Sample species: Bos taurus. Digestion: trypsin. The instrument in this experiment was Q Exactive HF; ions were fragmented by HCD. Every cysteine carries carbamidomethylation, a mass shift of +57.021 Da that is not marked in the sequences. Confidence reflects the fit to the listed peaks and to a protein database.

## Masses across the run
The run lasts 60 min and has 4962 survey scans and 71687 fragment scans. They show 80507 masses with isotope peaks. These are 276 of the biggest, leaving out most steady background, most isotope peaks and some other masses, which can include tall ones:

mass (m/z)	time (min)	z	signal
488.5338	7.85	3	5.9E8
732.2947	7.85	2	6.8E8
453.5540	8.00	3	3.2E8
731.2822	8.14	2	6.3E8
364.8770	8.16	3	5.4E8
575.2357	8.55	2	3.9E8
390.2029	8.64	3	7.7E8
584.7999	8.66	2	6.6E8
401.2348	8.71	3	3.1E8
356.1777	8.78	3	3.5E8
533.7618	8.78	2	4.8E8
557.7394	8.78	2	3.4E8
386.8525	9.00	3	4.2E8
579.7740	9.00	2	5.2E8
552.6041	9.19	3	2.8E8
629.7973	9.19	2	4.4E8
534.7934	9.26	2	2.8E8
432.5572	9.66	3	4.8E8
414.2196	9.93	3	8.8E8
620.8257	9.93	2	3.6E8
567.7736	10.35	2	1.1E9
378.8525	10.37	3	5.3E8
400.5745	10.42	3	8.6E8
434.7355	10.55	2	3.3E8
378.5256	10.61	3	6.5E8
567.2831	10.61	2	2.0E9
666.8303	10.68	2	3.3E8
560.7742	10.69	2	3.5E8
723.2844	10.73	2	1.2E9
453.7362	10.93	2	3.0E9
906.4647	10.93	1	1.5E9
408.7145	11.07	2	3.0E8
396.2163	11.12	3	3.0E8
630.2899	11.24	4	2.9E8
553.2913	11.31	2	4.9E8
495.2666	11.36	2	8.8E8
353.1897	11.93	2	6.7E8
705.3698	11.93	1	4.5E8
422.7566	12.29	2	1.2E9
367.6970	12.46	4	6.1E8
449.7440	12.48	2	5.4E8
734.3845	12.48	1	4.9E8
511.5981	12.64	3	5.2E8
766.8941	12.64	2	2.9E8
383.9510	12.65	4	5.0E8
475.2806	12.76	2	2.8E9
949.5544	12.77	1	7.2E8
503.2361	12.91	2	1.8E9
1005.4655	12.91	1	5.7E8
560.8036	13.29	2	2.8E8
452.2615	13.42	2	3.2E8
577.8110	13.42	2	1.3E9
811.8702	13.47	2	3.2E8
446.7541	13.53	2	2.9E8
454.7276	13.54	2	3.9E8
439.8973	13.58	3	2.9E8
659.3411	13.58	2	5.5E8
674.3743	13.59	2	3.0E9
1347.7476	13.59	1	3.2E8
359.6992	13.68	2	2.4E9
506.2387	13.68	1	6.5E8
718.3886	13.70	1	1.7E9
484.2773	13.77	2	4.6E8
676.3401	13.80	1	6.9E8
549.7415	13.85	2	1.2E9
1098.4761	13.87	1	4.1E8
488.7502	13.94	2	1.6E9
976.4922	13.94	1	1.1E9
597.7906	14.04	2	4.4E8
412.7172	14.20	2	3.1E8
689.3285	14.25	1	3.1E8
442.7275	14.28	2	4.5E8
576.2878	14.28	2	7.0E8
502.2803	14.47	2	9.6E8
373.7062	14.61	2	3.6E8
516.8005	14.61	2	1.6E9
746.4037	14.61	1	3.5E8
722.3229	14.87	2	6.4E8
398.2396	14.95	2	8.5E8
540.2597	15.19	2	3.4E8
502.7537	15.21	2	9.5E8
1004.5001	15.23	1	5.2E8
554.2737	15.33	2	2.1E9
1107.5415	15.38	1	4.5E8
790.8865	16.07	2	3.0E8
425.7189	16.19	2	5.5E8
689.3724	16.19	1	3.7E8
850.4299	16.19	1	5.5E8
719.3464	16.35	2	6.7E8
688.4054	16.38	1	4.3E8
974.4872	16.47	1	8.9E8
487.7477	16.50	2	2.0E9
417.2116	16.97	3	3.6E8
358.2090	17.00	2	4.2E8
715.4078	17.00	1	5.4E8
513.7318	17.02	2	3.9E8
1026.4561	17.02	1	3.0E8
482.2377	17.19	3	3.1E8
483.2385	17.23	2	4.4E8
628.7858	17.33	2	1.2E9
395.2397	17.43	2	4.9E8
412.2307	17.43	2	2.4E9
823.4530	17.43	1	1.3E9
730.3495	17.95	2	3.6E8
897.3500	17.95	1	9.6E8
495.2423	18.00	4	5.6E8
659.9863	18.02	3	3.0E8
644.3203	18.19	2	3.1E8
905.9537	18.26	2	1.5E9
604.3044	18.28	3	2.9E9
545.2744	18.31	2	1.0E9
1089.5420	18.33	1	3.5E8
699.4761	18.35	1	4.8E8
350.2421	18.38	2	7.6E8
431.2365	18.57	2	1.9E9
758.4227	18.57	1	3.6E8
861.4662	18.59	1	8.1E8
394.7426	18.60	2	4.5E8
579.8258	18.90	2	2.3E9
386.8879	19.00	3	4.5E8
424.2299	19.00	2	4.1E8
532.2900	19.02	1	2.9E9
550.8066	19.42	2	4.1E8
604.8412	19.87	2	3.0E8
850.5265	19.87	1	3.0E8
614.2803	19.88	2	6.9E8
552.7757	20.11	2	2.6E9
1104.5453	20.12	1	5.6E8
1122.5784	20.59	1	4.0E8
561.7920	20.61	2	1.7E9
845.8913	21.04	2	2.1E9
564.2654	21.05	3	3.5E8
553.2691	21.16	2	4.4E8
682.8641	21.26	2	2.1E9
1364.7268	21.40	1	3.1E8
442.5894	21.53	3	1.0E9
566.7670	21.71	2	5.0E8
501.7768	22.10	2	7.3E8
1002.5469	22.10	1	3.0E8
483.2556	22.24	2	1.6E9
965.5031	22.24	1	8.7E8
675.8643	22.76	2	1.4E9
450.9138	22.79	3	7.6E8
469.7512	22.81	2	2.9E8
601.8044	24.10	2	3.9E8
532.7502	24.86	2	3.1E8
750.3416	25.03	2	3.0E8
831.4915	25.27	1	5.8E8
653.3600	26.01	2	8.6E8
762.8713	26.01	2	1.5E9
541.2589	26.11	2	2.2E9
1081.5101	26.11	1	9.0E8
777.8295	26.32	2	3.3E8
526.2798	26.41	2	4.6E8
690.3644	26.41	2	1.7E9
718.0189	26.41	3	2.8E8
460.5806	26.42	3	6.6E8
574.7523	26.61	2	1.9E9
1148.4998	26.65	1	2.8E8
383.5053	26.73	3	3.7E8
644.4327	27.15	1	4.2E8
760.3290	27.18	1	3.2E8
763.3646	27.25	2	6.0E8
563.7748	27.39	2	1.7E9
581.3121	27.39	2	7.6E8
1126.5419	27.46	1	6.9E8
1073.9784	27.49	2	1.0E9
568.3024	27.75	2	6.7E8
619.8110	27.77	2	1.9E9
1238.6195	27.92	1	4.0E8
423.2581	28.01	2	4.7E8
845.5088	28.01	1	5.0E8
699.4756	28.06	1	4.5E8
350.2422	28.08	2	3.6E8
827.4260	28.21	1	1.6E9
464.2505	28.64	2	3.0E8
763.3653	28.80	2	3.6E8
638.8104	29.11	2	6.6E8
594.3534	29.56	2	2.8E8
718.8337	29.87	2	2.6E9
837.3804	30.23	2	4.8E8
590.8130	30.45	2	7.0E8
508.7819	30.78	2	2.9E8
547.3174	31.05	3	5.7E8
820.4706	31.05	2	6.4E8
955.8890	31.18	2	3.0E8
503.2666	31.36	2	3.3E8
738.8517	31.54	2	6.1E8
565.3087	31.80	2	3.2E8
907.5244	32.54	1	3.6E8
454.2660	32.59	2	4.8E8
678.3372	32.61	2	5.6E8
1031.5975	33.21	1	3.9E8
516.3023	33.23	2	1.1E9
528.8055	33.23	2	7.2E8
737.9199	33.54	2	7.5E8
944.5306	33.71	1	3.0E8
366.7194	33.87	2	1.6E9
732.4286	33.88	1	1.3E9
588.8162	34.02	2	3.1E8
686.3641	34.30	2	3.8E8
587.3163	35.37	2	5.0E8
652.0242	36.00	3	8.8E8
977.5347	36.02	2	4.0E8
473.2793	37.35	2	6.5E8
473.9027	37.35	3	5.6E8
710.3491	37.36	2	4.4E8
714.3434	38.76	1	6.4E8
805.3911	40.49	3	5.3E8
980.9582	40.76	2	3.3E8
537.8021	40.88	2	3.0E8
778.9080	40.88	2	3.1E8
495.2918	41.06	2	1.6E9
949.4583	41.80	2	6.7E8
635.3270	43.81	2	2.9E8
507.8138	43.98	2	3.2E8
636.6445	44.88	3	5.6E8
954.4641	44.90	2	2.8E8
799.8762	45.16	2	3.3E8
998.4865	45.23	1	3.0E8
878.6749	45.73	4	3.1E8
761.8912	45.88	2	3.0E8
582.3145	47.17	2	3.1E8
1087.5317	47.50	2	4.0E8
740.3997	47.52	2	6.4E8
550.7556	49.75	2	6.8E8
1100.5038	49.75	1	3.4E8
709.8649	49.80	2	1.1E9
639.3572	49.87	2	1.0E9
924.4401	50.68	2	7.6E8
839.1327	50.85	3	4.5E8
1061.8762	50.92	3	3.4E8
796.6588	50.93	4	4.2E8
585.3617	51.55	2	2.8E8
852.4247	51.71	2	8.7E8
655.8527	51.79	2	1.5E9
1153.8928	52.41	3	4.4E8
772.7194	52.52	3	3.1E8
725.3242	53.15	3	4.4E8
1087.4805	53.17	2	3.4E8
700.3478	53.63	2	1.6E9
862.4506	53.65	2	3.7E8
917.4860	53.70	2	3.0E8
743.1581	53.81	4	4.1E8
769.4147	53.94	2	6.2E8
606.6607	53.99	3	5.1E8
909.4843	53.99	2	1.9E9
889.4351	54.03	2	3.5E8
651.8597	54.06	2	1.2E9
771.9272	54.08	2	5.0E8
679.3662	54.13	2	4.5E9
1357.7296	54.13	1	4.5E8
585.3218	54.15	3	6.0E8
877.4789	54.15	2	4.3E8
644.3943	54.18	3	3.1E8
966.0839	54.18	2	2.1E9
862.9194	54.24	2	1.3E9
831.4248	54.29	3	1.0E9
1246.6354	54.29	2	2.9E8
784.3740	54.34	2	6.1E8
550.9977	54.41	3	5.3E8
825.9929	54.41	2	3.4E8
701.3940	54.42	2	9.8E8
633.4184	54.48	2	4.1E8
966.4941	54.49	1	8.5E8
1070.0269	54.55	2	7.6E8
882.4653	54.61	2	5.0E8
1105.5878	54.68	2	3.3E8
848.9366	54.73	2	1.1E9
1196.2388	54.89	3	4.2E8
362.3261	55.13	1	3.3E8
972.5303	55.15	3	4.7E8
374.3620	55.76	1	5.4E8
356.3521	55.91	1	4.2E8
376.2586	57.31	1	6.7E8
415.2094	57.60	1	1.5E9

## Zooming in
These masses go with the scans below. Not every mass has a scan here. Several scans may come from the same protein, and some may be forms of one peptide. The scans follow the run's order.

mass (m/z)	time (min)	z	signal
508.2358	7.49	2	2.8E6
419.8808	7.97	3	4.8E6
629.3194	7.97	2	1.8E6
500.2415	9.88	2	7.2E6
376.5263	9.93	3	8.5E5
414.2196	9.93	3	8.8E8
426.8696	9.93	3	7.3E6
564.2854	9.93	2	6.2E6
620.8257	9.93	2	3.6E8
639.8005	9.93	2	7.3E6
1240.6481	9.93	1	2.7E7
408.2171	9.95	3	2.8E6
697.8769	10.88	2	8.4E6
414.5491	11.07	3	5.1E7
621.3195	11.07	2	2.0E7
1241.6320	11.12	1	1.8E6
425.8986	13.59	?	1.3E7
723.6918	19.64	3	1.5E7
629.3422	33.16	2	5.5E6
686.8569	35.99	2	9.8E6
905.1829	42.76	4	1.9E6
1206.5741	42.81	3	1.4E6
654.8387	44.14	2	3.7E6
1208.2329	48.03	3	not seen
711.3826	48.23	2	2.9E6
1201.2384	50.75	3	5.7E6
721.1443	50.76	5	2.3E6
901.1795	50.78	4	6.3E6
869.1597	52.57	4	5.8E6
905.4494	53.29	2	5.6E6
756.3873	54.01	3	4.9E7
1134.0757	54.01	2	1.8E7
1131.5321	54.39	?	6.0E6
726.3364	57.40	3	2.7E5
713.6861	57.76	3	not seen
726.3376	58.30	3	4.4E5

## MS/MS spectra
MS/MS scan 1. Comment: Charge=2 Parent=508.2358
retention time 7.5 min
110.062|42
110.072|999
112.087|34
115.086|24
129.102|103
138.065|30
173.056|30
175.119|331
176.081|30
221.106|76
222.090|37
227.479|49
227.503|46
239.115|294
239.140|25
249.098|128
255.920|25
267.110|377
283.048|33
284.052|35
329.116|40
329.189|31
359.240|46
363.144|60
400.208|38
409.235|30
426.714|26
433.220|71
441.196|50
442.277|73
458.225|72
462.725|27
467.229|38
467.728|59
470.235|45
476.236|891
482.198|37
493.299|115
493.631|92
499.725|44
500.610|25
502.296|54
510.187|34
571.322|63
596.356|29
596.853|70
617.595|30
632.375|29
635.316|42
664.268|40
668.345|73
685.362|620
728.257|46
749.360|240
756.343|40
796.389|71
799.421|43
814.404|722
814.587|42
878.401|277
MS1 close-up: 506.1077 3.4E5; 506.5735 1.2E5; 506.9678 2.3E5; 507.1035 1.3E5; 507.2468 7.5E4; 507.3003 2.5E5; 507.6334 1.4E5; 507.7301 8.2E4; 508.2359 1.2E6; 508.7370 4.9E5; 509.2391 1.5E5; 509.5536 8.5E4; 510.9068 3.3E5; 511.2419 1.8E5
Hits:
- HENEM[Oxidation]ALR | 99%
Protein: KRT15 protein (KRT15, Q17QL7)
Identified fragments: immonium H = 110.072 | immonium R-NH3 = 112.087 | y1 = 175.119 | a2 = 239.115 | b2-H2O = 249.098 | b2 = 267.110 | b5^2+ = 329.116 | y3 = 359.240 | b3-H2O = 363.144 | y4-CH4SO = 442.277 | parent-CH4SO^2+ = 476.236 | a4 = 482.198 | parent-NH3^2+ = 499.725 | b4 = 510.187 | y5-CH4SO = 571.322 | y5 = 635.316 | b6-CH4SO = 664.268 | y6-CH4SO = 685.362 | b6 = 728.257 | y6 = 749.360 | y7-CH4SO = 814.404 | y7 = 878.401

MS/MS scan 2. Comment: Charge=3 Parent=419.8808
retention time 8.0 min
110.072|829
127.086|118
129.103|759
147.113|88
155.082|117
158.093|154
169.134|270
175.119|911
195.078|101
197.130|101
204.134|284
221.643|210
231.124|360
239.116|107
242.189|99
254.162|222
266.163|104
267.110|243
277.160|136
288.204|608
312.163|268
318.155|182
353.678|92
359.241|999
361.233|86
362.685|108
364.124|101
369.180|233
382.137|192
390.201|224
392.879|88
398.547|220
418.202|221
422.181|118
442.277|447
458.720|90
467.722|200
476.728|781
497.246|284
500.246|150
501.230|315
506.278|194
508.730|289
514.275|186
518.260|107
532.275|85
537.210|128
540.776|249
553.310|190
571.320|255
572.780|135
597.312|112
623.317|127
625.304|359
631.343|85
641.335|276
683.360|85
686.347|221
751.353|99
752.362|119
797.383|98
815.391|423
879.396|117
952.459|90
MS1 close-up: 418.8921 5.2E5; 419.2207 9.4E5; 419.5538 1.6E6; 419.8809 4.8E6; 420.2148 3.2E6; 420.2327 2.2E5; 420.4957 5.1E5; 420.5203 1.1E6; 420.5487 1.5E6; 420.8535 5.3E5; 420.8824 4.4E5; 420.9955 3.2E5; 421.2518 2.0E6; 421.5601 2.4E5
Compared with scan 1, this peptide measures about 242.16 Da heavier. Recurring here: that scan's y1 and y3. Moved by the same mass: that scan's b4 to 752.362 (b6 here).
Hits:
- LKHEN[Deamidated]EM[Oxidation]ALR | 98%
Protein: KRT15 protein (KRT15, Q17QL7)
Identified fragments: immonium H = 110.072 | y1-NH3 = 158.093 | y1 = 175.119 | b2 = 242.189 | y2 = 288.204 | b5^2+ = 312.163 | y3 = 359.241 | b3-H2O = 361.233 | internal HEN[Deamidated]-H2O = 364.124 | internal HEN[Deamidated] = 382.137 | parent-CH4SO^3+ = 398.547 | y4-CH4SO = 442.277 | y8-CH4SO^2+ = 476.728 | y4 = 506.278 | y8^2+ = 508.730 | y9-CH4SO^2+ = 540.776 | y5-CH4SO = 571.320 | y9^2+ = 572.780 | b5 = 623.317 | y6-CH4SO = 686.347 | b6 = 752.362 | y7-CH4SO = 815.391 | y7 = 879.396 | y8-CH4SO = 952.459

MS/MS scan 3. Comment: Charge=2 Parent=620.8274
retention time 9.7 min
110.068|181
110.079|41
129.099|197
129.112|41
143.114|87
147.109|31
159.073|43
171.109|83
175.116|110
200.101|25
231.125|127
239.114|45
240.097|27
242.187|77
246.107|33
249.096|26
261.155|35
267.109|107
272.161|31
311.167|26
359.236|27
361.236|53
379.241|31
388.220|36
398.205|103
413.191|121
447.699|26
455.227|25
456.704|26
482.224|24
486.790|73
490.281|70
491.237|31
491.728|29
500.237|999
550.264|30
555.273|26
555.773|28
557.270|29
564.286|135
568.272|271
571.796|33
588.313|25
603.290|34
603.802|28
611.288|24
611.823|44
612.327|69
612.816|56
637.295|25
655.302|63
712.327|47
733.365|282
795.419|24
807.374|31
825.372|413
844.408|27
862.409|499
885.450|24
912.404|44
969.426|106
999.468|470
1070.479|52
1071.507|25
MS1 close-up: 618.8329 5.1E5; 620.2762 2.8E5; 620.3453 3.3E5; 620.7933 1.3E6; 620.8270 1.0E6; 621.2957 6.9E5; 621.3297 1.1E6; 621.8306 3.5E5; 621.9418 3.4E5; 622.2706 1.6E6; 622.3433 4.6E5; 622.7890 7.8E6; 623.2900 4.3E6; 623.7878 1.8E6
Compared with scan 2, the neutral mass is about 16.98 Da lighter. Shared peaks include scan 2's b2 and y3. Moved by the same mass, divided by the ion's charge: that scan's y7 to 862.409, y8^2+ to 500.237, y9^2+ to 564.286.
Hits:
- LKHENEMALR | 99%
Protein: KRT15 protein (KRT15, Q17QL7)
Identified fragments: immonium R = 129.112 | internal HE-CO = 239.114 | b2 = 242.187 | internal HE-H2O = 249.096 | internal HE = 267.109 | y3 = 359.236 | b3-H2O = 361.236 | b3 = 379.241 | y4 = 490.281 | y8-H2O^2+ = 491.237 | y8-NH3^2+ = 491.728 | y8^2+ = 500.237 | y9-NH3^2+ = 555.773 | y9^2+ = 564.286 | parent-H2O^2+ = 611.823 | y6 = 733.365 | y7 = 862.409 | y8 = 999.468

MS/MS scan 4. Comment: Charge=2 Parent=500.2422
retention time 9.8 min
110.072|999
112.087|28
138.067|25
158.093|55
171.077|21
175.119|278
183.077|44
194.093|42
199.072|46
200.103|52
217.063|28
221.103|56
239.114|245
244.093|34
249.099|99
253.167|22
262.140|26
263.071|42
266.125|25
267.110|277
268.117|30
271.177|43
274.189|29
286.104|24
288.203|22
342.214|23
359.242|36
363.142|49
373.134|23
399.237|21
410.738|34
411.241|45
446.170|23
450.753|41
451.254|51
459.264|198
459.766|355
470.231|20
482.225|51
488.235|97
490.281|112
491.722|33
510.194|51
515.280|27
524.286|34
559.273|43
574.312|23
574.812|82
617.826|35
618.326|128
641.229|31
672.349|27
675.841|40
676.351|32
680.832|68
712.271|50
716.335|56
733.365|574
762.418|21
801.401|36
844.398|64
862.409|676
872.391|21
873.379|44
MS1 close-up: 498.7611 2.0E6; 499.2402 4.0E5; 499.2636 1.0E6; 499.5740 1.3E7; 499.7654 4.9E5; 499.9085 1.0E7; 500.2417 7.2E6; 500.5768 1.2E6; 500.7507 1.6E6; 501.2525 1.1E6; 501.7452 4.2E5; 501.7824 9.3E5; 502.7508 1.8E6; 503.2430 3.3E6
Relative to scan 1, this peptide measures about 15.99 Da lighter. Recurring here: scan 1's b2, b4, y1 and y3. Shifted by that mass: scan 1's b6 to 712.271, y6 to 733.365, y7 to 862.409.
Hits:
- HENEMALR | 90%
Protein: KRT15 protein (KRT15, Q17QL7)
Identified fragments: immonium H = 110.072 | immonium R-NH3 = 112.087 | y1-NH3 = 158.093 | y1 = 175.119 | a2 = 239.114 | internal EN = 244.093 | b2-H2O = 249.099 | b2 = 267.110 | y2-NH3 = 271.177 | y2 = 288.203 | y3-NH3 = 342.214 | y3 = 359.242 | b3-H2O = 363.142 | internal ENE = 373.134 | internal NEMA = 446.170 | y4 = 490.281 | parent-NH3^2+ = 491.722 | b4 = 510.194 | b5 = 641.229 | b6 = 712.271 | y6-NH3 = 716.335 | y6 = 733.365 | y7-H2O = 844.398 | y7 = 862.409

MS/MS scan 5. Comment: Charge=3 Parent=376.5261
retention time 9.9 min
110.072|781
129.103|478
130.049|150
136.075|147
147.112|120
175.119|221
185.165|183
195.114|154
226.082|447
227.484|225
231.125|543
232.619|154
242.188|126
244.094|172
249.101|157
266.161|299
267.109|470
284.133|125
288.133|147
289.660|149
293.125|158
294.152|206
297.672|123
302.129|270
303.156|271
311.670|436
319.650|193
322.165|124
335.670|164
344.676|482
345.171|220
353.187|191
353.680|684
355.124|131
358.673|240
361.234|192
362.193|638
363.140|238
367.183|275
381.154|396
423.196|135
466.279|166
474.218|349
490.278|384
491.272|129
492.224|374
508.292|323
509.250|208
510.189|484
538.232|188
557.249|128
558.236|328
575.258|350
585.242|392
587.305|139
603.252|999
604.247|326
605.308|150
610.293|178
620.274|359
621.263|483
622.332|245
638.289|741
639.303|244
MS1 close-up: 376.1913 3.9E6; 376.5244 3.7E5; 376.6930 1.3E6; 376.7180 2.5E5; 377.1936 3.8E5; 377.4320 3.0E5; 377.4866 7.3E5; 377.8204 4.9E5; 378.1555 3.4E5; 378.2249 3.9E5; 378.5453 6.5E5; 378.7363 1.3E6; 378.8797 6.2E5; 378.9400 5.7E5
Relative to scan 4, this peptide measures about 128.09 Da heavier. Recurring here: scan 4's y1 and y4. Shifted by that mass: scan 4's b4 to 638.289 (b5 here).
Hits:
- KHENEMALR | 95%
Protein: KRT15 protein (KRT15, Q17QL7)
Identified fragments: immonium H = 110.072 | y1 = 175.119 | b2 = 266.161 | b5^2+ = 319.650 | y6-NH3^2+ = 358.673 | internal HEN-H2O = 363.140 | y6^2+ = 367.183 | internal HEN = 381.154 | y7-NH3^2+ = 423.196 | y4 = 490.278 | b4-NH3 = 492.224 | b4 = 509.250 | a5 = 610.293 | b5-H2O = 620.274 | b5-NH3 = 621.263 | b5 = 638.289

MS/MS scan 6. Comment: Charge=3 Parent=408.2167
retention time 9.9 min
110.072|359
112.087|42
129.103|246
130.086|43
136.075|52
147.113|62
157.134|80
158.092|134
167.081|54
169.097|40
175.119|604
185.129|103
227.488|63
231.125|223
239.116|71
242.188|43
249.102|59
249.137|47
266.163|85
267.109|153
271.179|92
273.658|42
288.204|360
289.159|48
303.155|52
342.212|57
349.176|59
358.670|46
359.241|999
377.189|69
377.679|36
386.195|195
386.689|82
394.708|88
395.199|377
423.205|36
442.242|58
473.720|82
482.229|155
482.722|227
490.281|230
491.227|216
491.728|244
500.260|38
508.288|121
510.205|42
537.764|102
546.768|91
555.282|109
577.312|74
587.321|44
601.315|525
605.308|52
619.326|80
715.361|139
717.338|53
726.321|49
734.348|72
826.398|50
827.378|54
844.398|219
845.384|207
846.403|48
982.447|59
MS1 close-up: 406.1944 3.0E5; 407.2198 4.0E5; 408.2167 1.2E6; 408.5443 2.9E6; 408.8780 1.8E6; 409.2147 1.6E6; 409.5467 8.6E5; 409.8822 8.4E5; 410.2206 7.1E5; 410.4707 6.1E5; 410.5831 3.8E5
Against scan 3, the neutral mass is about 18.01 Da lighter. Shared peaks include that scan's b2, y3 and y4. Moved by the same mass, divided by the ion's charge: scan 3's y6 to 715.361, y7 to 844.398, y9^2+ to 555.282.
Hits:
- LKHENE[Dehydrated]MALR | 85%
Protein: KRT15 protein (KRT15, Q17QL7)
Identified fragments: immonium H = 110.072 | immonium R-NH3 = 112.087 | internal AL-CO = 157.134 | y1-NH3 = 158.092 | y1 = 175.119 | internal AL = 185.129 | internal HE-CO = 239.116 | b2 = 242.188 | internal KH = 266.163 | internal HE = 267.109 | y2-NH3 = 271.179 | y2 = 288.204 | b5-NH3^2+ = 303.155 | y3-NH3 = 342.212 | y6-H2O^2+ = 349.176 | b6-NH3^2+ = 358.670 | y3 = 359.241 | y8-H2O^2+ = 482.229 | y8-NH3^2+ = 482.722 | y4 = 490.281 | b4 = 508.288 | y9-NH3^2+ = 546.768 | y9^2+ = 555.282 | y5 = 601.315 | b5-NH3 = 605.308 | y6 = 715.361 | y7-H2O = 826.398 | y7-NH3 = 827.378 | y7 = 844.398 | b7-H2O = 846.403

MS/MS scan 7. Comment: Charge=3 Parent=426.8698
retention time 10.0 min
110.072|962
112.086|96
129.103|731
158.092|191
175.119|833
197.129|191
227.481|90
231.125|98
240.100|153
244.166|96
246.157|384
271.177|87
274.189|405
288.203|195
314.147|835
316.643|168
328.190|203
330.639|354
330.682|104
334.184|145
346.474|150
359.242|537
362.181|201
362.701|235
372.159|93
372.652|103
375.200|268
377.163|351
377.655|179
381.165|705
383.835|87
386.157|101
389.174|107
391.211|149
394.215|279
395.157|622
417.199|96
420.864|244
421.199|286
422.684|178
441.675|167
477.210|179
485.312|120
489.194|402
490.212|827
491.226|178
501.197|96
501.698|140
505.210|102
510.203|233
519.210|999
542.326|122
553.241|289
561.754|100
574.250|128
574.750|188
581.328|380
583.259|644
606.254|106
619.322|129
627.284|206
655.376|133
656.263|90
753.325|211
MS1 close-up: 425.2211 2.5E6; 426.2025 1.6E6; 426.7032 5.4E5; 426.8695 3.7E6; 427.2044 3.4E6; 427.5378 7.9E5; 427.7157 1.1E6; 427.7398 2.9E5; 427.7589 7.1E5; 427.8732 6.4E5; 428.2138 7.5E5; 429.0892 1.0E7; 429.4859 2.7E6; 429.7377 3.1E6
Compared with scan 3, this peptide measures about 37.95 Da heavier. The peaks in common include scan 3's y3. Shifted by that mass, divided by the ion's charge: scan 3's y8^2+ to 519.210, y9^2+ to 583.259.
Hits:
- LKHENEMALR + a calcium ion in place of two protons (+37.947 Da) (site open) | 90%
Protein: KRT15 protein (KRT15, Q17QL7)
Identified fragments: immonium H = 110.072 | immonium R-NH3 = 112.086 | y1-NH3 = 158.092 | y1 = 175.119 | y2-NH3 = 271.177 | y2 = 288.203 | b5^2+ = 330.639 | y8^3+ = 346.474 | y3 = 359.242 | b6-H2O^2+ = 386.157 | y9^3+ = 389.174 | parent-H2O^3+ = 420.864 | parent-NH3^3+ = 421.199 | y7-H2O^2+ = 441.675 | y8-H2O^2+ = 510.203 | y8^2+ = 519.210 | y9-H2O^2+ = 574.250 | y9-NH3^2+ = 574.750 | y9^2+ = 583.259 | y5 = 619.322

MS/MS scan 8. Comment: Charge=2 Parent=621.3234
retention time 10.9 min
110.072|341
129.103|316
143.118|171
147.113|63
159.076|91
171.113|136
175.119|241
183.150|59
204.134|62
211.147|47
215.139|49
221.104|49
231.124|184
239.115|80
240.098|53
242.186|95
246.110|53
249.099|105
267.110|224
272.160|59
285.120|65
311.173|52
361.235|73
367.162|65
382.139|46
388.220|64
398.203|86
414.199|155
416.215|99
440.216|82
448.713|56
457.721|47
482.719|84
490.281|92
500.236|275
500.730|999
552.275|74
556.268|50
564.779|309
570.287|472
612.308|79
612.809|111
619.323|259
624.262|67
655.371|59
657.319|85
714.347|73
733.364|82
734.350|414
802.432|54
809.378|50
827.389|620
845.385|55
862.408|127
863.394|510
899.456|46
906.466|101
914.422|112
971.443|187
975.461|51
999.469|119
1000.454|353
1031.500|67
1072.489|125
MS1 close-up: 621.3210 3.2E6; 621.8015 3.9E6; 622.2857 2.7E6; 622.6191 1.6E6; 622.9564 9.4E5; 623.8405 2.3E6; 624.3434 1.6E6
Relative to scan 3, this peptide measures about 0.99 Da heavier. Shared peaks include scan 3's b2 and y4. Moved by the same mass, divided by the ion's charge: that scan's y6 to 734.350, y7 to 863.394, y8 to 1000.454, y8^2+ to 500.730, y9^2+ to 564.779.
Hits:
- LKHEN[Deamidated]EMALR | 99%
Protein: KRT15 protein (KRT15, Q17QL7)
Identified fragments: immonium H = 110.072 | y1 = 175.119 | internal HE-CO = 239.115 | b2 = 242.186 | internal HE-H2O = 249.099 | internal HE = 267.110 | b3-H2O = 361.235 | internal HEN[Deamidated] = 382.139 | y4 = 490.281 | y8^2+ = 500.730 | y9-NH3^2+ = 556.268 | y9^2+ = 564.779 | parent-NH3^2+ = 612.809 | y5 = 619.323 | y6 = 734.350 | y7-H2O = 845.385 | y7 = 863.394 | y8 = 1000.454

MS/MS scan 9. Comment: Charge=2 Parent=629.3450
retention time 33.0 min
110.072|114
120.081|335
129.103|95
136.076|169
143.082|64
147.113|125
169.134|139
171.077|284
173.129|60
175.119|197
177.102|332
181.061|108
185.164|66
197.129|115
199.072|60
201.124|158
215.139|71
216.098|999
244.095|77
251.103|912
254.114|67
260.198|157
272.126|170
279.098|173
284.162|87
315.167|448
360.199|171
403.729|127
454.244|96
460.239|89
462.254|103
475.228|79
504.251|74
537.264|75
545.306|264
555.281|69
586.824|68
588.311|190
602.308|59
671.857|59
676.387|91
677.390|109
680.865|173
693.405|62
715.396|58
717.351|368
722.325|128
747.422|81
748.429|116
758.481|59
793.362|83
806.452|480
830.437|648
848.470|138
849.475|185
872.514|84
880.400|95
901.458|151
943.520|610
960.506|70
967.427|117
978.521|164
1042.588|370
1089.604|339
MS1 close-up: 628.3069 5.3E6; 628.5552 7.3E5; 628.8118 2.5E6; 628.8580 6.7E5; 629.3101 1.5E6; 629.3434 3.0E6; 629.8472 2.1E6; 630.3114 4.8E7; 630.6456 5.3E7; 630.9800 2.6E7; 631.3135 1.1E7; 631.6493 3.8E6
Hits:
- SQVILEIDNAR | 99%
Protein: KRT15 protein (KRT15, Q17QL7)
Identified fragments: y1 = 175.119 | b2-NH3 = 199.072 | b2 = 216.098 | b3 = 315.167 | y3 = 360.199 | y4 = 475.228 | y5 = 588.311 | y6 = 717.351 | y7 = 830.437 | y8 = 943.520 | y9 = 1042.588

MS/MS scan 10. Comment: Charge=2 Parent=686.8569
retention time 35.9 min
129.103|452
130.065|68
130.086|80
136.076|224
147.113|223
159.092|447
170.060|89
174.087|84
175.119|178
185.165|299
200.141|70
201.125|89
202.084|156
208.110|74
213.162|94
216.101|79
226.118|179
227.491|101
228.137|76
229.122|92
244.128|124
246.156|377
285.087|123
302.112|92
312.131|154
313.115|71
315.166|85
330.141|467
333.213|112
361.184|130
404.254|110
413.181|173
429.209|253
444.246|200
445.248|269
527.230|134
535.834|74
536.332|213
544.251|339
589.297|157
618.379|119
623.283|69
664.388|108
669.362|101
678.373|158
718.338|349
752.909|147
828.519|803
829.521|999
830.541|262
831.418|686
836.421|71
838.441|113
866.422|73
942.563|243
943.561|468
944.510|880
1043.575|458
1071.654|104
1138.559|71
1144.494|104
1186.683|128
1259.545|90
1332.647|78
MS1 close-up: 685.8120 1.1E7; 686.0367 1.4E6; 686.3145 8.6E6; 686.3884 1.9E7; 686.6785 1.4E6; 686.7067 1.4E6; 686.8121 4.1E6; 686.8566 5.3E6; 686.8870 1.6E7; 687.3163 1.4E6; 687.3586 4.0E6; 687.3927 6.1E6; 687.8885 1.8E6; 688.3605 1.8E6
Hits:
- NSQVILEIDN[Deamidated]AR | 99%
Protein: KRT15 protein (KRT15, Q17QL7)
Identified fragments: a2 = 174.087 | y1 = 175.119 | b2 = 202.084 | y2 = 246.156 | b3-H2O = 312.131 | b3-NH3 = 313.115 | internal SQV = 315.166 | b3 = 330.141 | y3 = 361.184 | b4 = 429.209 | y5 = 589.297 | y6 = 718.338 | y7 = 831.418 | y8 = 944.510 | y9 = 1043.575

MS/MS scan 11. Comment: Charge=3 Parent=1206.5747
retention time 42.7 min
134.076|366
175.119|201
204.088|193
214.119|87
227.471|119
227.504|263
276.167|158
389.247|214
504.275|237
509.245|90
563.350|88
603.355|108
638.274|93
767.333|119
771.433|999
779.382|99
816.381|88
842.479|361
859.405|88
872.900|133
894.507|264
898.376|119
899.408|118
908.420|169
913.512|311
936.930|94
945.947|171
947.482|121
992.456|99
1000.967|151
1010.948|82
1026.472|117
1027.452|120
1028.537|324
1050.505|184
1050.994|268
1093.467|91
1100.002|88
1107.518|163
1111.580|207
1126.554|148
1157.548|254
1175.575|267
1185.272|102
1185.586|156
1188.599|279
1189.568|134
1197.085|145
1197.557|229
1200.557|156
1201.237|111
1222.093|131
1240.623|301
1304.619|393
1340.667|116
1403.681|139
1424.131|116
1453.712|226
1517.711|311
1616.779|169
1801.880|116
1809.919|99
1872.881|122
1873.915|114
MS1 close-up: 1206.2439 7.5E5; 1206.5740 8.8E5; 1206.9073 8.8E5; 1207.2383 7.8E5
Hits:
- KNHEEEMKEFSNQLAGQVNVEM[Oxidation]DAAPAVDLTR with an M+1 precursor | 98%
Protein: KRT15 protein (KRT15, Q17QL7)
Identified fragments: y1 = 175.119 | internal VN = 214.119 | y2 = 276.167 | y3 = 389.247 | y4 = 504.275 | b4 = 509.245 | y5 = 603.355 | b6 = 767.333 | y7 = 771.433 | y8 = 842.479 | b14^2+ = 872.900 | b7 = 898.376 | b15-H2O^2+ = 899.408 | b15^2+ = 908.420 | y9 = 913.512 | b16^2+ = 936.930 | b17-NH3^2+ = 992.456 | b17^2+ = 1000.967 | b8 = 1026.472 | y10 = 1028.537 | b18^2+ = 1050.505 | b19^2+ = 1107.518 | y11-CH4SO = 1111.580 | y11-H2O = 1157.548 | y11 = 1175.575 | parent-NH3^3+ = 1200.557 | y12-CH4SO = 1240.623 | y12 = 1304.619 | y13 = 1403.681 | y14 = 1517.711 | y15 = 1616.779 | y17 = 1801.880 | b16 = 1872.881

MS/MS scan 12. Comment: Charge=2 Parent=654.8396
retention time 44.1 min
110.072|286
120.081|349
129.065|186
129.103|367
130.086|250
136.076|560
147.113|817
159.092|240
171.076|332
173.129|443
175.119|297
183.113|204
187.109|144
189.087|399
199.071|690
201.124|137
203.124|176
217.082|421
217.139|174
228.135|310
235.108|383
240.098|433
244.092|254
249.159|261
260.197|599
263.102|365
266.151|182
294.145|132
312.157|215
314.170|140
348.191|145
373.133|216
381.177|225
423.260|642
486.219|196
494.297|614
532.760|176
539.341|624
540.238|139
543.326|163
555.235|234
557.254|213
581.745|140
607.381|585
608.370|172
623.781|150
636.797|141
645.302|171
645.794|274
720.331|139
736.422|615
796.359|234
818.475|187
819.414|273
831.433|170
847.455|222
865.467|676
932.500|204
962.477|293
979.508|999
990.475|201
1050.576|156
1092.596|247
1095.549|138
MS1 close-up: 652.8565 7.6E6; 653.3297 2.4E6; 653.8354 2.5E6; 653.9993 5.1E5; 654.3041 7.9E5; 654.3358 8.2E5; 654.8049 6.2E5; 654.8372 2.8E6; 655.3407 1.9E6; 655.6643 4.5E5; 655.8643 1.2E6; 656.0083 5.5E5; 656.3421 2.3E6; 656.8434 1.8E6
Hits:
- ESLNEELAYLK | 99%
Protein: KRT15 protein (KRT15, Q17QL7)
Identified fragments: y1-H2O = 129.103 | y1-NH3 = 130.086 | immonium Y = 136.076 | y1 = 147.113 | internal SL-CO = 173.129 | internal SL-H2O = 183.113 | a2 = 189.087 | b2-H2O = 199.071 | internal SL = 201.124 | b2 = 217.082 | internal LN = 228.135 | internal AY = 235.108 | internal NE = 244.092 | y2 = 260.197 | b3-H2O = 312.157 | internal ELA = 314.170 | internal LAY = 348.191 | internal NEE = 373.133 | y3 = 423.260 | internal LNEE = 486.219 | y4 = 494.297 | b5-H2O = 555.235 | y5 = 607.381 | y6 = 736.422 | y7-H2O = 847.455 | y7 = 865.467 | y8-NH3 = 962.477 | y8 = 979.508 | y9 = 1092.596

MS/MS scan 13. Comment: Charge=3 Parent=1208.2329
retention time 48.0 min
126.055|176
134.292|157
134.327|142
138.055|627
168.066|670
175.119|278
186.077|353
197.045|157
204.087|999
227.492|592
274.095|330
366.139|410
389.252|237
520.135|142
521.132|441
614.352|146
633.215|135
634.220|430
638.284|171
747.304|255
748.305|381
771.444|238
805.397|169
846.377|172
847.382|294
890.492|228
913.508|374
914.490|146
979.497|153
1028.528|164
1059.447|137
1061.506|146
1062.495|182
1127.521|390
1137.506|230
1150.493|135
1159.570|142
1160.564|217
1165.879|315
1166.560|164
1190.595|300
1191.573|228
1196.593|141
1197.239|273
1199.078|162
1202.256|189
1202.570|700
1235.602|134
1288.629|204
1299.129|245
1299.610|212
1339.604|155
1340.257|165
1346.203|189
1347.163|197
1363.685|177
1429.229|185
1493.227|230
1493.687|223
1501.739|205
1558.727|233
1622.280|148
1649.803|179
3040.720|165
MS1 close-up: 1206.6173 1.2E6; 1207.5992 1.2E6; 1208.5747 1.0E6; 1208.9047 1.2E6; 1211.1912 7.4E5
Hits:
- KNHEEEMKEFSNQLAGQVNVEMDAAPAVDLTR with a sodium ion in place of a proton (+21.982 Da) (unlocalised) | 40%
Protein: KRT15 protein (KRT15, Q17QL7), if the peptide is right
Identified fragments: y1 = 175.119 | y3 = 389.252 | b5 = 638.284 | y7 = 771.444 | y9 = 913.508 | y10 = 1028.528 | b18^2+ = 1061.506 | y30^3+ = 1127.521 | y11 = 1159.570 | parent-NH3^3+ = 1202.570 | y12 = 1288.629 | y24^2+ = 1299.129 | y27^2+ = 1493.227 | y14 = 1501.739 | y29^2+ = 1622.280

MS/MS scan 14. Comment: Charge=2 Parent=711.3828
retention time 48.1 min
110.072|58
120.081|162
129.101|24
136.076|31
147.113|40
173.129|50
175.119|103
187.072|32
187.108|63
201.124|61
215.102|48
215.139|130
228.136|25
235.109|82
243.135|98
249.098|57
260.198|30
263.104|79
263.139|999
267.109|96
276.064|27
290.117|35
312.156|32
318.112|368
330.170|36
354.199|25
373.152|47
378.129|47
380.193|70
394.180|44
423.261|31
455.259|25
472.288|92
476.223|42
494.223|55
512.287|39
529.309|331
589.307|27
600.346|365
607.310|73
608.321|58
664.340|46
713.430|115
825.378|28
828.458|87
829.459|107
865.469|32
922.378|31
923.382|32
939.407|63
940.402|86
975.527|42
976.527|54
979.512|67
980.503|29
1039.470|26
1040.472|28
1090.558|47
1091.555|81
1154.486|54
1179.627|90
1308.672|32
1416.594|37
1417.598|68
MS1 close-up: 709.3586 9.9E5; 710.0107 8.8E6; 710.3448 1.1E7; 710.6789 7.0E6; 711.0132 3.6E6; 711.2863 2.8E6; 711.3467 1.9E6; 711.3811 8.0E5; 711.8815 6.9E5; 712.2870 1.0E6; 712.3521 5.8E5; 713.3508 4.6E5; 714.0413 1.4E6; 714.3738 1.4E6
Compared with scan 12, this peptide measures about 113.09 Da heavier. Recurring here: scan 12's y1, y2, y3, y7 and y8. Shifted by that mass: scan 12's b2 to 330.170 (b3 here).
Hits:
- IESLNEELAYLK | 90%
Protein: KRT15 protein (KRT15, Q17QL7)
Identified fragments: y1-H2O = 129.101 | immonium Y = 136.076 | y1 = 147.113 | a2 = 215.139 | b2 = 243.135 | y2 = 260.198 | b3-H2O = 312.156 | b3 = 330.170 | y3 = 423.261 | y7 = 865.469 | y8 = 979.512 | y10 = 1179.627 | y11 = 1308.672

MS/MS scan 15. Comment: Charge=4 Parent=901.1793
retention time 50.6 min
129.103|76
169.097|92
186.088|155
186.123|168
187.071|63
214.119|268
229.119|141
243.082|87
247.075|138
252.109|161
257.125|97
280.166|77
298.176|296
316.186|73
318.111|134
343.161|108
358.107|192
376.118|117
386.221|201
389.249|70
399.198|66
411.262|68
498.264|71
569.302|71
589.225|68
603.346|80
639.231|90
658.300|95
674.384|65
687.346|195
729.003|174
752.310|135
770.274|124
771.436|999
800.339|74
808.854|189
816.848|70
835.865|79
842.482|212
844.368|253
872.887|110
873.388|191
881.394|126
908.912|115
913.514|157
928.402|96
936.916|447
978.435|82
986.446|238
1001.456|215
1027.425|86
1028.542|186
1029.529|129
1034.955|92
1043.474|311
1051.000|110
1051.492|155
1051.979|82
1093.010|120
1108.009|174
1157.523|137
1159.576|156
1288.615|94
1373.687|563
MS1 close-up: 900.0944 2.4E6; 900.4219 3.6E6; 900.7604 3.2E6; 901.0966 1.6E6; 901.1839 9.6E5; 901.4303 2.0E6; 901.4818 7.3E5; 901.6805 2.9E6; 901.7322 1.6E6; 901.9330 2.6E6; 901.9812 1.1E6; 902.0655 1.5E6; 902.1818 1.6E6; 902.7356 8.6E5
Hits:
- KN[Deamidated]HEEEMKEFSNQLAGQVNVEMDAAPAVDLTR | 50%
- KNHEEEMKEFSN[Deamidated]QLAGQVNVEMDAAPAVDLTR | 35%
- KNHEEEMKEFSNQ[Deamidated]LAGQVNVEMDAAPAVDLTR | 5%
Protein: KRT15 protein (KRT15, Q17QL7)
Identified fragments (best match): y3-H2O^2+ = 186.123 | internal AGQ = 257.125 | internal MDA = 318.111 | b8^3+ = 343.161 | internal EMD-H2O = 358.107 | internal EMD = 376.118 | y7^2+ = 386.221 | y3 = 389.249 | internal GQVN = 399.198 | y5 = 603.346 | y6 = 674.384 | y7 = 771.436 | b13^2+ = 816.848 | y8 = 842.482 | b14^2+ = 873.388 | b15^2+ = 908.912 | y9 = 913.514 | b16-H2O^2+ = 928.402 | b17^2+ = 1001.456 | y10 = 1028.542 | b18^2+ = 1051.000 | b19^2+ = 1108.009 | b20^2+ = 1157.523 | y11 = 1159.576 | y12 = 1288.615

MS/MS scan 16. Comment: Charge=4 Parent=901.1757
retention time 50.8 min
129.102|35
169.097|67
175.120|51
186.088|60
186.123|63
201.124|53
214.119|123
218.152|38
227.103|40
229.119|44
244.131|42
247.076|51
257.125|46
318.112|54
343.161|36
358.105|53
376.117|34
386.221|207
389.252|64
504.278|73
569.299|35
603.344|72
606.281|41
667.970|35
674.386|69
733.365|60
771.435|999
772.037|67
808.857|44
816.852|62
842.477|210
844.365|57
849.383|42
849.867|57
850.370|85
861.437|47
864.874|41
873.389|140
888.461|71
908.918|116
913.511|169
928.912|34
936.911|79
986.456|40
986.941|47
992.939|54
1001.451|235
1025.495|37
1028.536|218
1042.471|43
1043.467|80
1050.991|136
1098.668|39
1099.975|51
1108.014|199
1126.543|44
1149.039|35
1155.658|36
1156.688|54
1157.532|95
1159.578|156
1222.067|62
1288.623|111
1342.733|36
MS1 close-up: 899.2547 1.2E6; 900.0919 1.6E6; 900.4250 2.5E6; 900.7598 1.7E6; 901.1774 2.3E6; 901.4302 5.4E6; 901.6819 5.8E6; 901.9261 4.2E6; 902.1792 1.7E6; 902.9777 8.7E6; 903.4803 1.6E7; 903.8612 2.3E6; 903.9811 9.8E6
Hits:
- KN[Deamidated]HEEEMKEFSNQLAGQVNVEMDAAPAVDLTR | 90%
- KNHEEEMKEFSN[Deamidated]QLAGQVNVEMDAAPAVDLTR | 5%
Protein: KRT15 protein (KRT15, Q17QL7)
Identified fragments (best match): internal AP = 169.097 | y1 = 175.120 | internal GQ = 186.088 | y3-H2O^2+ = 186.123 | internal VE-CO = 201.124 | internal VN = 214.119 | b2-NH3 = 227.103 | internal VE = 229.119 | b2 = 244.131 | internal MD = 247.076 | internal AGQ = 257.125 | internal MDA = 318.112 | b8^3+ = 343.161 | internal EMD-H2O = 358.105 | internal EMD = 376.117 | y7^2+ = 386.221 | y3 = 389.252 | y4 = 504.278 | y5 = 603.344 | b15^3+ = 606.281 | b17^3+ = 667.970 | y6 = 674.386 | y7 = 771.435 | b20^3+ = 772.037 | b13^2+ = 816.852 | y8 = 842.477 | b14-NH3^2+ = 864.874 | b14^2+ = 873.389 | b15^2+ = 908.918 | y9 = 913.511 | b16-NH3^2+ = 928.912 | b17-NH3^2+ = 992.939 | b17^2+ = 1001.451 | y10 = 1028.536 | b18-NH3^2+ = 1042.471 | b18^2+ = 1050.991 | b19^2+ = 1108.014 | b20-NH3^2+ = 1149.039 | b20^2+ = 1157.532 | y11 = 1159.578 | b21^2+ = 1222.067 | y12 = 1288.623

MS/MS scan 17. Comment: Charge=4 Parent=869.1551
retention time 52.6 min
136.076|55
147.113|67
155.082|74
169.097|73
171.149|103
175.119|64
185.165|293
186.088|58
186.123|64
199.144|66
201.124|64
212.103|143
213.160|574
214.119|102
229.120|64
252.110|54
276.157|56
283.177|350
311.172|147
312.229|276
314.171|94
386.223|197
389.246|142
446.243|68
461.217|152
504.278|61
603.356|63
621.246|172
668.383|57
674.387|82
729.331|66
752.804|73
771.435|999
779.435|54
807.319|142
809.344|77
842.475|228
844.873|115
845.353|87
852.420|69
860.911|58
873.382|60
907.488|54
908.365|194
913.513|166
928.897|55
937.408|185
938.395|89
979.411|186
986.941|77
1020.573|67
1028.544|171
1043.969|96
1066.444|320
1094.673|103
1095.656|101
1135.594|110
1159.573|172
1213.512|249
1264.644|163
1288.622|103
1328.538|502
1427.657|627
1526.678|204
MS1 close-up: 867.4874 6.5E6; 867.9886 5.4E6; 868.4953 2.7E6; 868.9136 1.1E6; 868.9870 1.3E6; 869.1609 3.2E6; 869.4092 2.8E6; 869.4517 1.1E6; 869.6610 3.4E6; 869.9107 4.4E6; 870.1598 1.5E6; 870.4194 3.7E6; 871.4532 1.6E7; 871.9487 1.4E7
Against scan 16, the neutral mass is about 128.08 Da lighter. Recurring here: scan 16's y6, y7, y7^2+, y8, y9, y10, y11 and y12. Shifted by that mass, divided by the ion's charge: scan 16's b13^2+ to 752.804 (b12^2+ here), b14^2+ to 809.344 (b13^2+ here), b15^2+ to 844.873 (b14^2+ here), b17^2+ to 937.408 (b16^2+ here), b18^2+ to 986.941 (b17^2+ here).
Hits:
- NHEEEMKEFSN[Deamidated]QLAGQVNVEMDAAPAVDLTR | 75%
- NHEEEMKEFSNQ[Deamidated]LAGQVNVEMDAAPAVDLTR | 10%
Protein: KRT15 protein (KRT15, Q17QL7)
Identified fragments (best match): y1 = 175.119 | y3-H2O^2+ = 186.123 | b2 = 252.110 | internal AAPA = 311.172 | y7^2+ = 386.223 | y3 = 389.246 | y4 = 504.278 | y5 = 603.356 | y6 = 674.387 | b19^3+ = 729.331 | b12^2+ = 752.804 | y7 = 771.435 | b13^2+ = 809.344 | y8 = 842.475 | b14^2+ = 844.873 | b15^2+ = 873.382 | y9 = 913.513 | b16-NH3^2+ = 928.897 | b16^2+ = 937.408 | b17^2+ = 986.941 | y10 = 1028.544 | b18^2+ = 1043.969 | y11 = 1159.573 | y12 = 1288.622

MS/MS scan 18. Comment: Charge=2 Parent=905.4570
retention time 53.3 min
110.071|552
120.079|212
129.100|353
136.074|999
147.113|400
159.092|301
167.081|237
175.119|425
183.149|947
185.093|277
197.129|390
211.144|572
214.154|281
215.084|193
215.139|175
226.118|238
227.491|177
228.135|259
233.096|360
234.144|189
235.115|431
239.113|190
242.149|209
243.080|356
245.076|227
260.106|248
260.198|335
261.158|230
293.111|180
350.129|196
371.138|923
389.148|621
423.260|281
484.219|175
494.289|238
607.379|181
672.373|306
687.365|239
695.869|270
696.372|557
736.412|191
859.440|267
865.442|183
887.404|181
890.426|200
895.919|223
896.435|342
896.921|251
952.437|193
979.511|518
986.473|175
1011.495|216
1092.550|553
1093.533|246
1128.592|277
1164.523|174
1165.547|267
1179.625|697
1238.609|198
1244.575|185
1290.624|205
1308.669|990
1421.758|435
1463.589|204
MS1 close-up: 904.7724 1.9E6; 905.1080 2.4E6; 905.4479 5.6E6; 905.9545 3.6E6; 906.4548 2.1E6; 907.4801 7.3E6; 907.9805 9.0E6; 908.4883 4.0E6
Compared with scan 14, this peptide measures about 388.15 Da heavier. Shared peaks include that scan's y1, y2, y3, y8, y10 and y11.
Hits:
- EMQIESLNEELAYLK | 99%
Protein: KRT15 protein (KRT15, Q17QL7)
Identified fragments: immonium Y = 136.074 | y1 = 147.113 | a2 = 233.096 | b2-H2O = 243.080 | y2 = 260.198 | b3-H2O = 371.138 | b3 = 389.148 | y3 = 423.260 | b4-H2O = 484.219 | y4 = 494.289 | y5 = 607.379 | parent-H2O^2+ = 896.435 | y8 = 979.511 | y10 = 1179.625 | y11 = 1308.669 | y12 = 1421.758

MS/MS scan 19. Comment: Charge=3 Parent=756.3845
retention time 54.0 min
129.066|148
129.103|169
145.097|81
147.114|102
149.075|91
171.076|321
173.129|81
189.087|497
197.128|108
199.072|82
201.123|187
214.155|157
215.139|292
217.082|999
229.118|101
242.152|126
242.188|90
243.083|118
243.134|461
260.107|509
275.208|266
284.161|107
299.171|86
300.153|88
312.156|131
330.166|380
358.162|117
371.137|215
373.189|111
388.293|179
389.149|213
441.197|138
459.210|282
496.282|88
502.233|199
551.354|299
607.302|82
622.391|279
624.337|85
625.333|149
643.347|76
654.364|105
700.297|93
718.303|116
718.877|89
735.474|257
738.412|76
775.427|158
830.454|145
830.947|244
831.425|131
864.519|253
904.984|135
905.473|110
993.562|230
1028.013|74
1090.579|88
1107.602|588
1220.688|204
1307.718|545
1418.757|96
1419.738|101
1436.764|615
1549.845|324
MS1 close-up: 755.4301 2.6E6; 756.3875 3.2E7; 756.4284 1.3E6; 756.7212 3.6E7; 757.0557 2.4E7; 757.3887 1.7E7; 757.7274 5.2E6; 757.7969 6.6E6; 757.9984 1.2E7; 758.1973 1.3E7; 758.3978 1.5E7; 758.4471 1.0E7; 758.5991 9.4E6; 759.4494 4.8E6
Hits:
- TDLEMQIESLNEELAYLKK | 99%
Protein: KRT15 protein (KRT15, Q17QL7)
Identified fragments: y1-H2O = 129.103 | y1 = 147.114 | internal SL-CO = 173.129 | a2 = 189.087 | b2-H2O = 199.072 | internal SL = 201.123 | internal QI-CO = 214.155 | internal LE-CO = 215.139 | b2 = 217.082 | internal DL = 229.118 | internal QI = 242.152 | internal LK = 242.188 | internal LE = 243.134 | internal MQ = 260.107 | y2 = 275.208 | b3-H2O = 312.156 | b3 = 330.166 | internal DLE = 358.162 | internal EMQ-H2O = 371.137 | internal MQI = 373.189 | y3 = 388.293 | internal EMQ = 389.149 | b4-H2O = 441.197 | b4 = 459.210 | internal LEMQ = 502.233 | y4 = 551.354 | y5 = 622.391 | y11^2+ = 654.364 | b6-H2O = 700.297 | b6 = 718.303 | y12^2+ = 718.877 | y6 = 735.474 | y13^2+ = 775.427 | y14-H2O^2+ = 830.454 | y14-NH3^2+ = 830.947 | y7 = 864.519 | y15^2+ = 904.984 | y8 = 993.562 | y9-NH3 = 1090.579 | y9 = 1107.602 | y10 = 1220.688 | y11 = 1307.718 | y12-H2O = 1418.757 | y12-NH3 = 1419.738 | y12 = 1436.764 | y13 = 1549.845

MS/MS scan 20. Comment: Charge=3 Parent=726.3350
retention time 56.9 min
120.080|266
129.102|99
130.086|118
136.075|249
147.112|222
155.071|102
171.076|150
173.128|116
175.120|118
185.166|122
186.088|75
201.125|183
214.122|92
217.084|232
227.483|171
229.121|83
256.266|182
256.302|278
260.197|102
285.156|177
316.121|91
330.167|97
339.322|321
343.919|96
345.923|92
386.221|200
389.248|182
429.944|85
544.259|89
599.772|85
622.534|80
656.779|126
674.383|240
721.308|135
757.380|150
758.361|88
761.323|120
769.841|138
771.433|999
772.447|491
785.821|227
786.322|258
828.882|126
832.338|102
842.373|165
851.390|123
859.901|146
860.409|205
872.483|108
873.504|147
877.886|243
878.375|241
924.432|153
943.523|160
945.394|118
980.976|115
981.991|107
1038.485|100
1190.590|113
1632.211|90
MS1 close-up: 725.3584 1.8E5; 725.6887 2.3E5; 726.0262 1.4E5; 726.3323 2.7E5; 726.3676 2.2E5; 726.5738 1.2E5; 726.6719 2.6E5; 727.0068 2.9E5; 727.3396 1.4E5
Hits:
- TDLEMQIESLNEELAYLK plus a calcium ion in place of two protons (+37.947 Da), site not determined | 40%
Protein: KRT15 protein (KRT15, Q17QL7), if the peptide is right
Identified fragments: y1-H2O = 129.102 | y1-NH3 = 130.086 | immonium Y = 136.075 | y1 = 147.112 | b2 = 217.084 | y2 = 260.197 | b3 = 330.167 | y14-NH3^2+ = 851.390 | y14^2+ = 859.901 | y14^2+ isotope = 860.409 | y15^2+ = 924.432 | y16^2+ = 980.976 | y17^2+ = 1038.485

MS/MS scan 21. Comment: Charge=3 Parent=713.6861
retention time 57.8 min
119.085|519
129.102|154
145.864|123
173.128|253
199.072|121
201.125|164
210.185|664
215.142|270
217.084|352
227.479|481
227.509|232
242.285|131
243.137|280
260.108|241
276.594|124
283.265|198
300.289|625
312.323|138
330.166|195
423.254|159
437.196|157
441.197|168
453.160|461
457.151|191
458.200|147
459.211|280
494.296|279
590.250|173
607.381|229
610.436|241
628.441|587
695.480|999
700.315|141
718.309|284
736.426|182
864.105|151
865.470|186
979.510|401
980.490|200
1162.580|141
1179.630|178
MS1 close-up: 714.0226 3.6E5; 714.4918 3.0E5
Against scan 19, the neutral mass is about 128.10 Da lighter. The peaks in common include scan 19's b2, b3, b4 and b6. Shifted by that mass: scan 19's y4 to 423.254 (y3 here), y5 to 494.296 (y4 here), y6 to 607.381 (y5 here), y7 to 736.426 (y6 here), y8 to 865.470 (y7 here).
Hits:
- TDLEMQIESLNEELAYLK | 99%
Protein: KRT15 protein (KRT15, Q17QL7)
Identified fragments: y1-H2O = 129.102 | b2-H2O = 199.072 | b2 = 217.084 | b3 = 330.166 | y3 = 423.254 | b4-H2O = 441.197 | b4 = 459.211 | y4 = 494.296 | b5 = 590.250 | y5 = 607.381 | b6 = 718.309 | y6 = 736.426 | y7 = 865.470 | y8 = 979.510 | y10 = 1179.630

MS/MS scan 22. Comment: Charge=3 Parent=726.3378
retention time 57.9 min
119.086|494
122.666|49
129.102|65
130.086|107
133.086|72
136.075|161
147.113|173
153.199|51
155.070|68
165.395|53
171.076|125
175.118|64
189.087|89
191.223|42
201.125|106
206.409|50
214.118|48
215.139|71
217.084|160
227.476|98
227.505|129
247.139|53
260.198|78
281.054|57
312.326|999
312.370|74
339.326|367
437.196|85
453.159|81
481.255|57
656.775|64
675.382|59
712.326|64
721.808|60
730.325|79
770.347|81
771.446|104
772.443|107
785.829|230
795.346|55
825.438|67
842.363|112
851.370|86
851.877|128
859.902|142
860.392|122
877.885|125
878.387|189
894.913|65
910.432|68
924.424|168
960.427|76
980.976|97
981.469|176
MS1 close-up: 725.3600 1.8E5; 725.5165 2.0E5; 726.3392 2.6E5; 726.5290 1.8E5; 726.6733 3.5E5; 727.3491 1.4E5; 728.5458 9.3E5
Hits:
- TDLEMQIESLNEELAYLK and a calcium ion in place of two protons (+37.947 Da), position not fixed by the fragments | 40%
Protein: KRT15 protein (KRT15, Q17QL7), if the peptide is right
Identified fragments: y1-H2O = 129.102 | y1-NH3 = 130.086 | immonium Y = 136.075 | y1 = 147.113 | a2 = 189.087 | b2 = 217.084 | y2 = 260.198 | y14^2+ = 859.902 | y15^2+ = 924.424 | b8 = 960.427 | y16^2+ = 980.976 | y16^2+ isotope = 981.469

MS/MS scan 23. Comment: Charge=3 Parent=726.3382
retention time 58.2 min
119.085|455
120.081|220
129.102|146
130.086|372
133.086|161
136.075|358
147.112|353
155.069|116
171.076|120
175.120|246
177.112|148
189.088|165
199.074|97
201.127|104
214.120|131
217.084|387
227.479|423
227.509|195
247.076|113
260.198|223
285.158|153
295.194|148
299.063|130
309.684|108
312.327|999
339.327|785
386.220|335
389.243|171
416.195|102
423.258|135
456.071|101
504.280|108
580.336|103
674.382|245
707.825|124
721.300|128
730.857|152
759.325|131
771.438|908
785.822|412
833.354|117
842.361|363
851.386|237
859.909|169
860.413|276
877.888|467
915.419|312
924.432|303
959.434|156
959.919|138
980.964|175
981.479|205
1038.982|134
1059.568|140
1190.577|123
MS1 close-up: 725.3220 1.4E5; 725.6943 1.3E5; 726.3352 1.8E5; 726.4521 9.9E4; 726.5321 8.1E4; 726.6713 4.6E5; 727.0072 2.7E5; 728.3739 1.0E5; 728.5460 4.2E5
Hits:
- TDLEMQIESLNEELAYLK, carrying a calcium ion in place of two protons (+37.947 Da) at an undetermined site | 40%
Protein: KRT15 protein (KRT15, Q17QL7), if the peptide is right
Identified fragments: y1-H2O = 129.102 | y1-NH3 = 130.086 | immonium Y = 136.075 | y1 = 147.112 | a2 = 189.088 | b2-H2O = 199.074 | b2 = 217.084 | y2 = 260.198 | y3 = 423.258 | y14-NH3^2+ = 851.386 | y14^2+ = 859.909 | y14^2+ isotope = 860.413 | y15-H2O^2+ = 915.419 | y15^2+ = 924.432 | y16^2+ = 980.964

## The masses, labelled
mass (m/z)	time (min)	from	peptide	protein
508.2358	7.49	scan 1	HENEM[Oxidation]ALR	KRT15
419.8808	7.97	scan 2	LKHEN[Deamidated]EM[Oxidation]ALR	KRT15
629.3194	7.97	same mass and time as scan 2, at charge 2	LKHEN[Deamidated]EM[Oxidation]ALR	KRT15
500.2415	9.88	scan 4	HENEMALR	KRT15
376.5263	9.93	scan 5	KHENEMALR	KRT15
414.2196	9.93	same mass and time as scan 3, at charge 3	LKHENEMALR	KRT15
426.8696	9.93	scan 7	LKHENEMALR, carrying a calcium ion in place of two protons (+37.947 Da) at an undetermined site	KRT15
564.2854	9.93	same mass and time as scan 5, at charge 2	KHENEMALR	KRT15
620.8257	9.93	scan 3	LKHENEMALR	KRT15
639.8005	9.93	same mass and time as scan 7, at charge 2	LKHENEMALR plus a calcium ion in place of two protons (+37.947 Da), site not determined	KRT15
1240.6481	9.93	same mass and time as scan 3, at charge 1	LKHENEMALR	KRT15
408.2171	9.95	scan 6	LKHENE[Dehydrated]MALR	KRT15
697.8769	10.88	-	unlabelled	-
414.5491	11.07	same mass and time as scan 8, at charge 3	LKHEN[Deamidated]EMALR	KRT15
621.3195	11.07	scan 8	LKHEN[Deamidated]EMALR	KRT15
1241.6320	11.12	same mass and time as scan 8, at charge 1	LKHEN[Deamidated]EMALR	KRT15
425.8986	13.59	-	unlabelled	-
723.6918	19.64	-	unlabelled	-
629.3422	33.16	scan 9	SQVILEIDNAR	KRT15
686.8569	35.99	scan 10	NSQVILEIDN[Deamidated]AR	KRT15
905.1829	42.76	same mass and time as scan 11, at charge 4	KNHEEEMKEFSNQLAGQVNVEM[Oxidation]DAAPAVDLTR with an M+1 precursor	KRT15
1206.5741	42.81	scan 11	KNHEEEMKEFSNQLAGQVNVEM[Oxidation]DAAPAVDLTR with an M+1 precursor	KRT15
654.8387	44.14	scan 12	ESLNEELAYLK	KRT15
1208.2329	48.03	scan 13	KNHEEEMKEFSNQLAGQVNVEMDAAPAVDLTR with a sodium ion in place of a proton (+21.982 Da); the site is not settled (only a guess)	KRT15, if the peptide is right
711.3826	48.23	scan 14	IESLNEELAYLK	KRT15
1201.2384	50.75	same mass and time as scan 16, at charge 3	KN[Deamidated]HEEEMKEFSNQLAGQVNVEMDAAPAVDLTR (site uncertain)	KRT15
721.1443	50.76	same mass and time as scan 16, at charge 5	KN[Deamidated]HEEEMKEFSNQLAGQVNVEMDAAPAVDLTR (site uncertain)	KRT15
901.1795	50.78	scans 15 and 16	KN[Deamidated]HEEEMKEFSNQLAGQVNVEMDAAPAVDLTR (site uncertain)	KRT15
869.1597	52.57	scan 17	NHEEEMKEFSN[Deamidated]QLAGQVNVEMDAAPAVDLTR (site uncertain)	KRT15
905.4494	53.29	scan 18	EMQIESLNEELAYLK	KRT15
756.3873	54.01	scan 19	TDLEMQIESLNEELAYLKK	KRT15
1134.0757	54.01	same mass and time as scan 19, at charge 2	TDLEMQIESLNEELAYLKK	KRT15
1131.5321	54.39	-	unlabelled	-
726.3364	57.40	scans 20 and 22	TDLEMQIESLNEELAYLK with a calcium ion in place of two protons (+37.947 Da); the site is not settled (only a guess)	KRT15, if the peptide is right
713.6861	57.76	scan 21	TDLEMQIESLNEELAYLK	KRT15
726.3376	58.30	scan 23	TDLEMQIESLNEELAYLK + a calcium ion in place of two protons (+37.947 Da) (site open) (only a guess)	KRT15, if the peptide is right

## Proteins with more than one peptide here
- Scans 1, 2, 3, 4, 5, 6, 7, 8, 9, 10, 11, 12, 14, 15, 16, 17, 18, 19 and 21: 12 peptides of KRT15 protein (KRT15, Q17QL7). These scans cover residues 172-183, 191-200 and 222-271 of its 453 residues. Scans 13, 20, 22 and 23 may belong here too.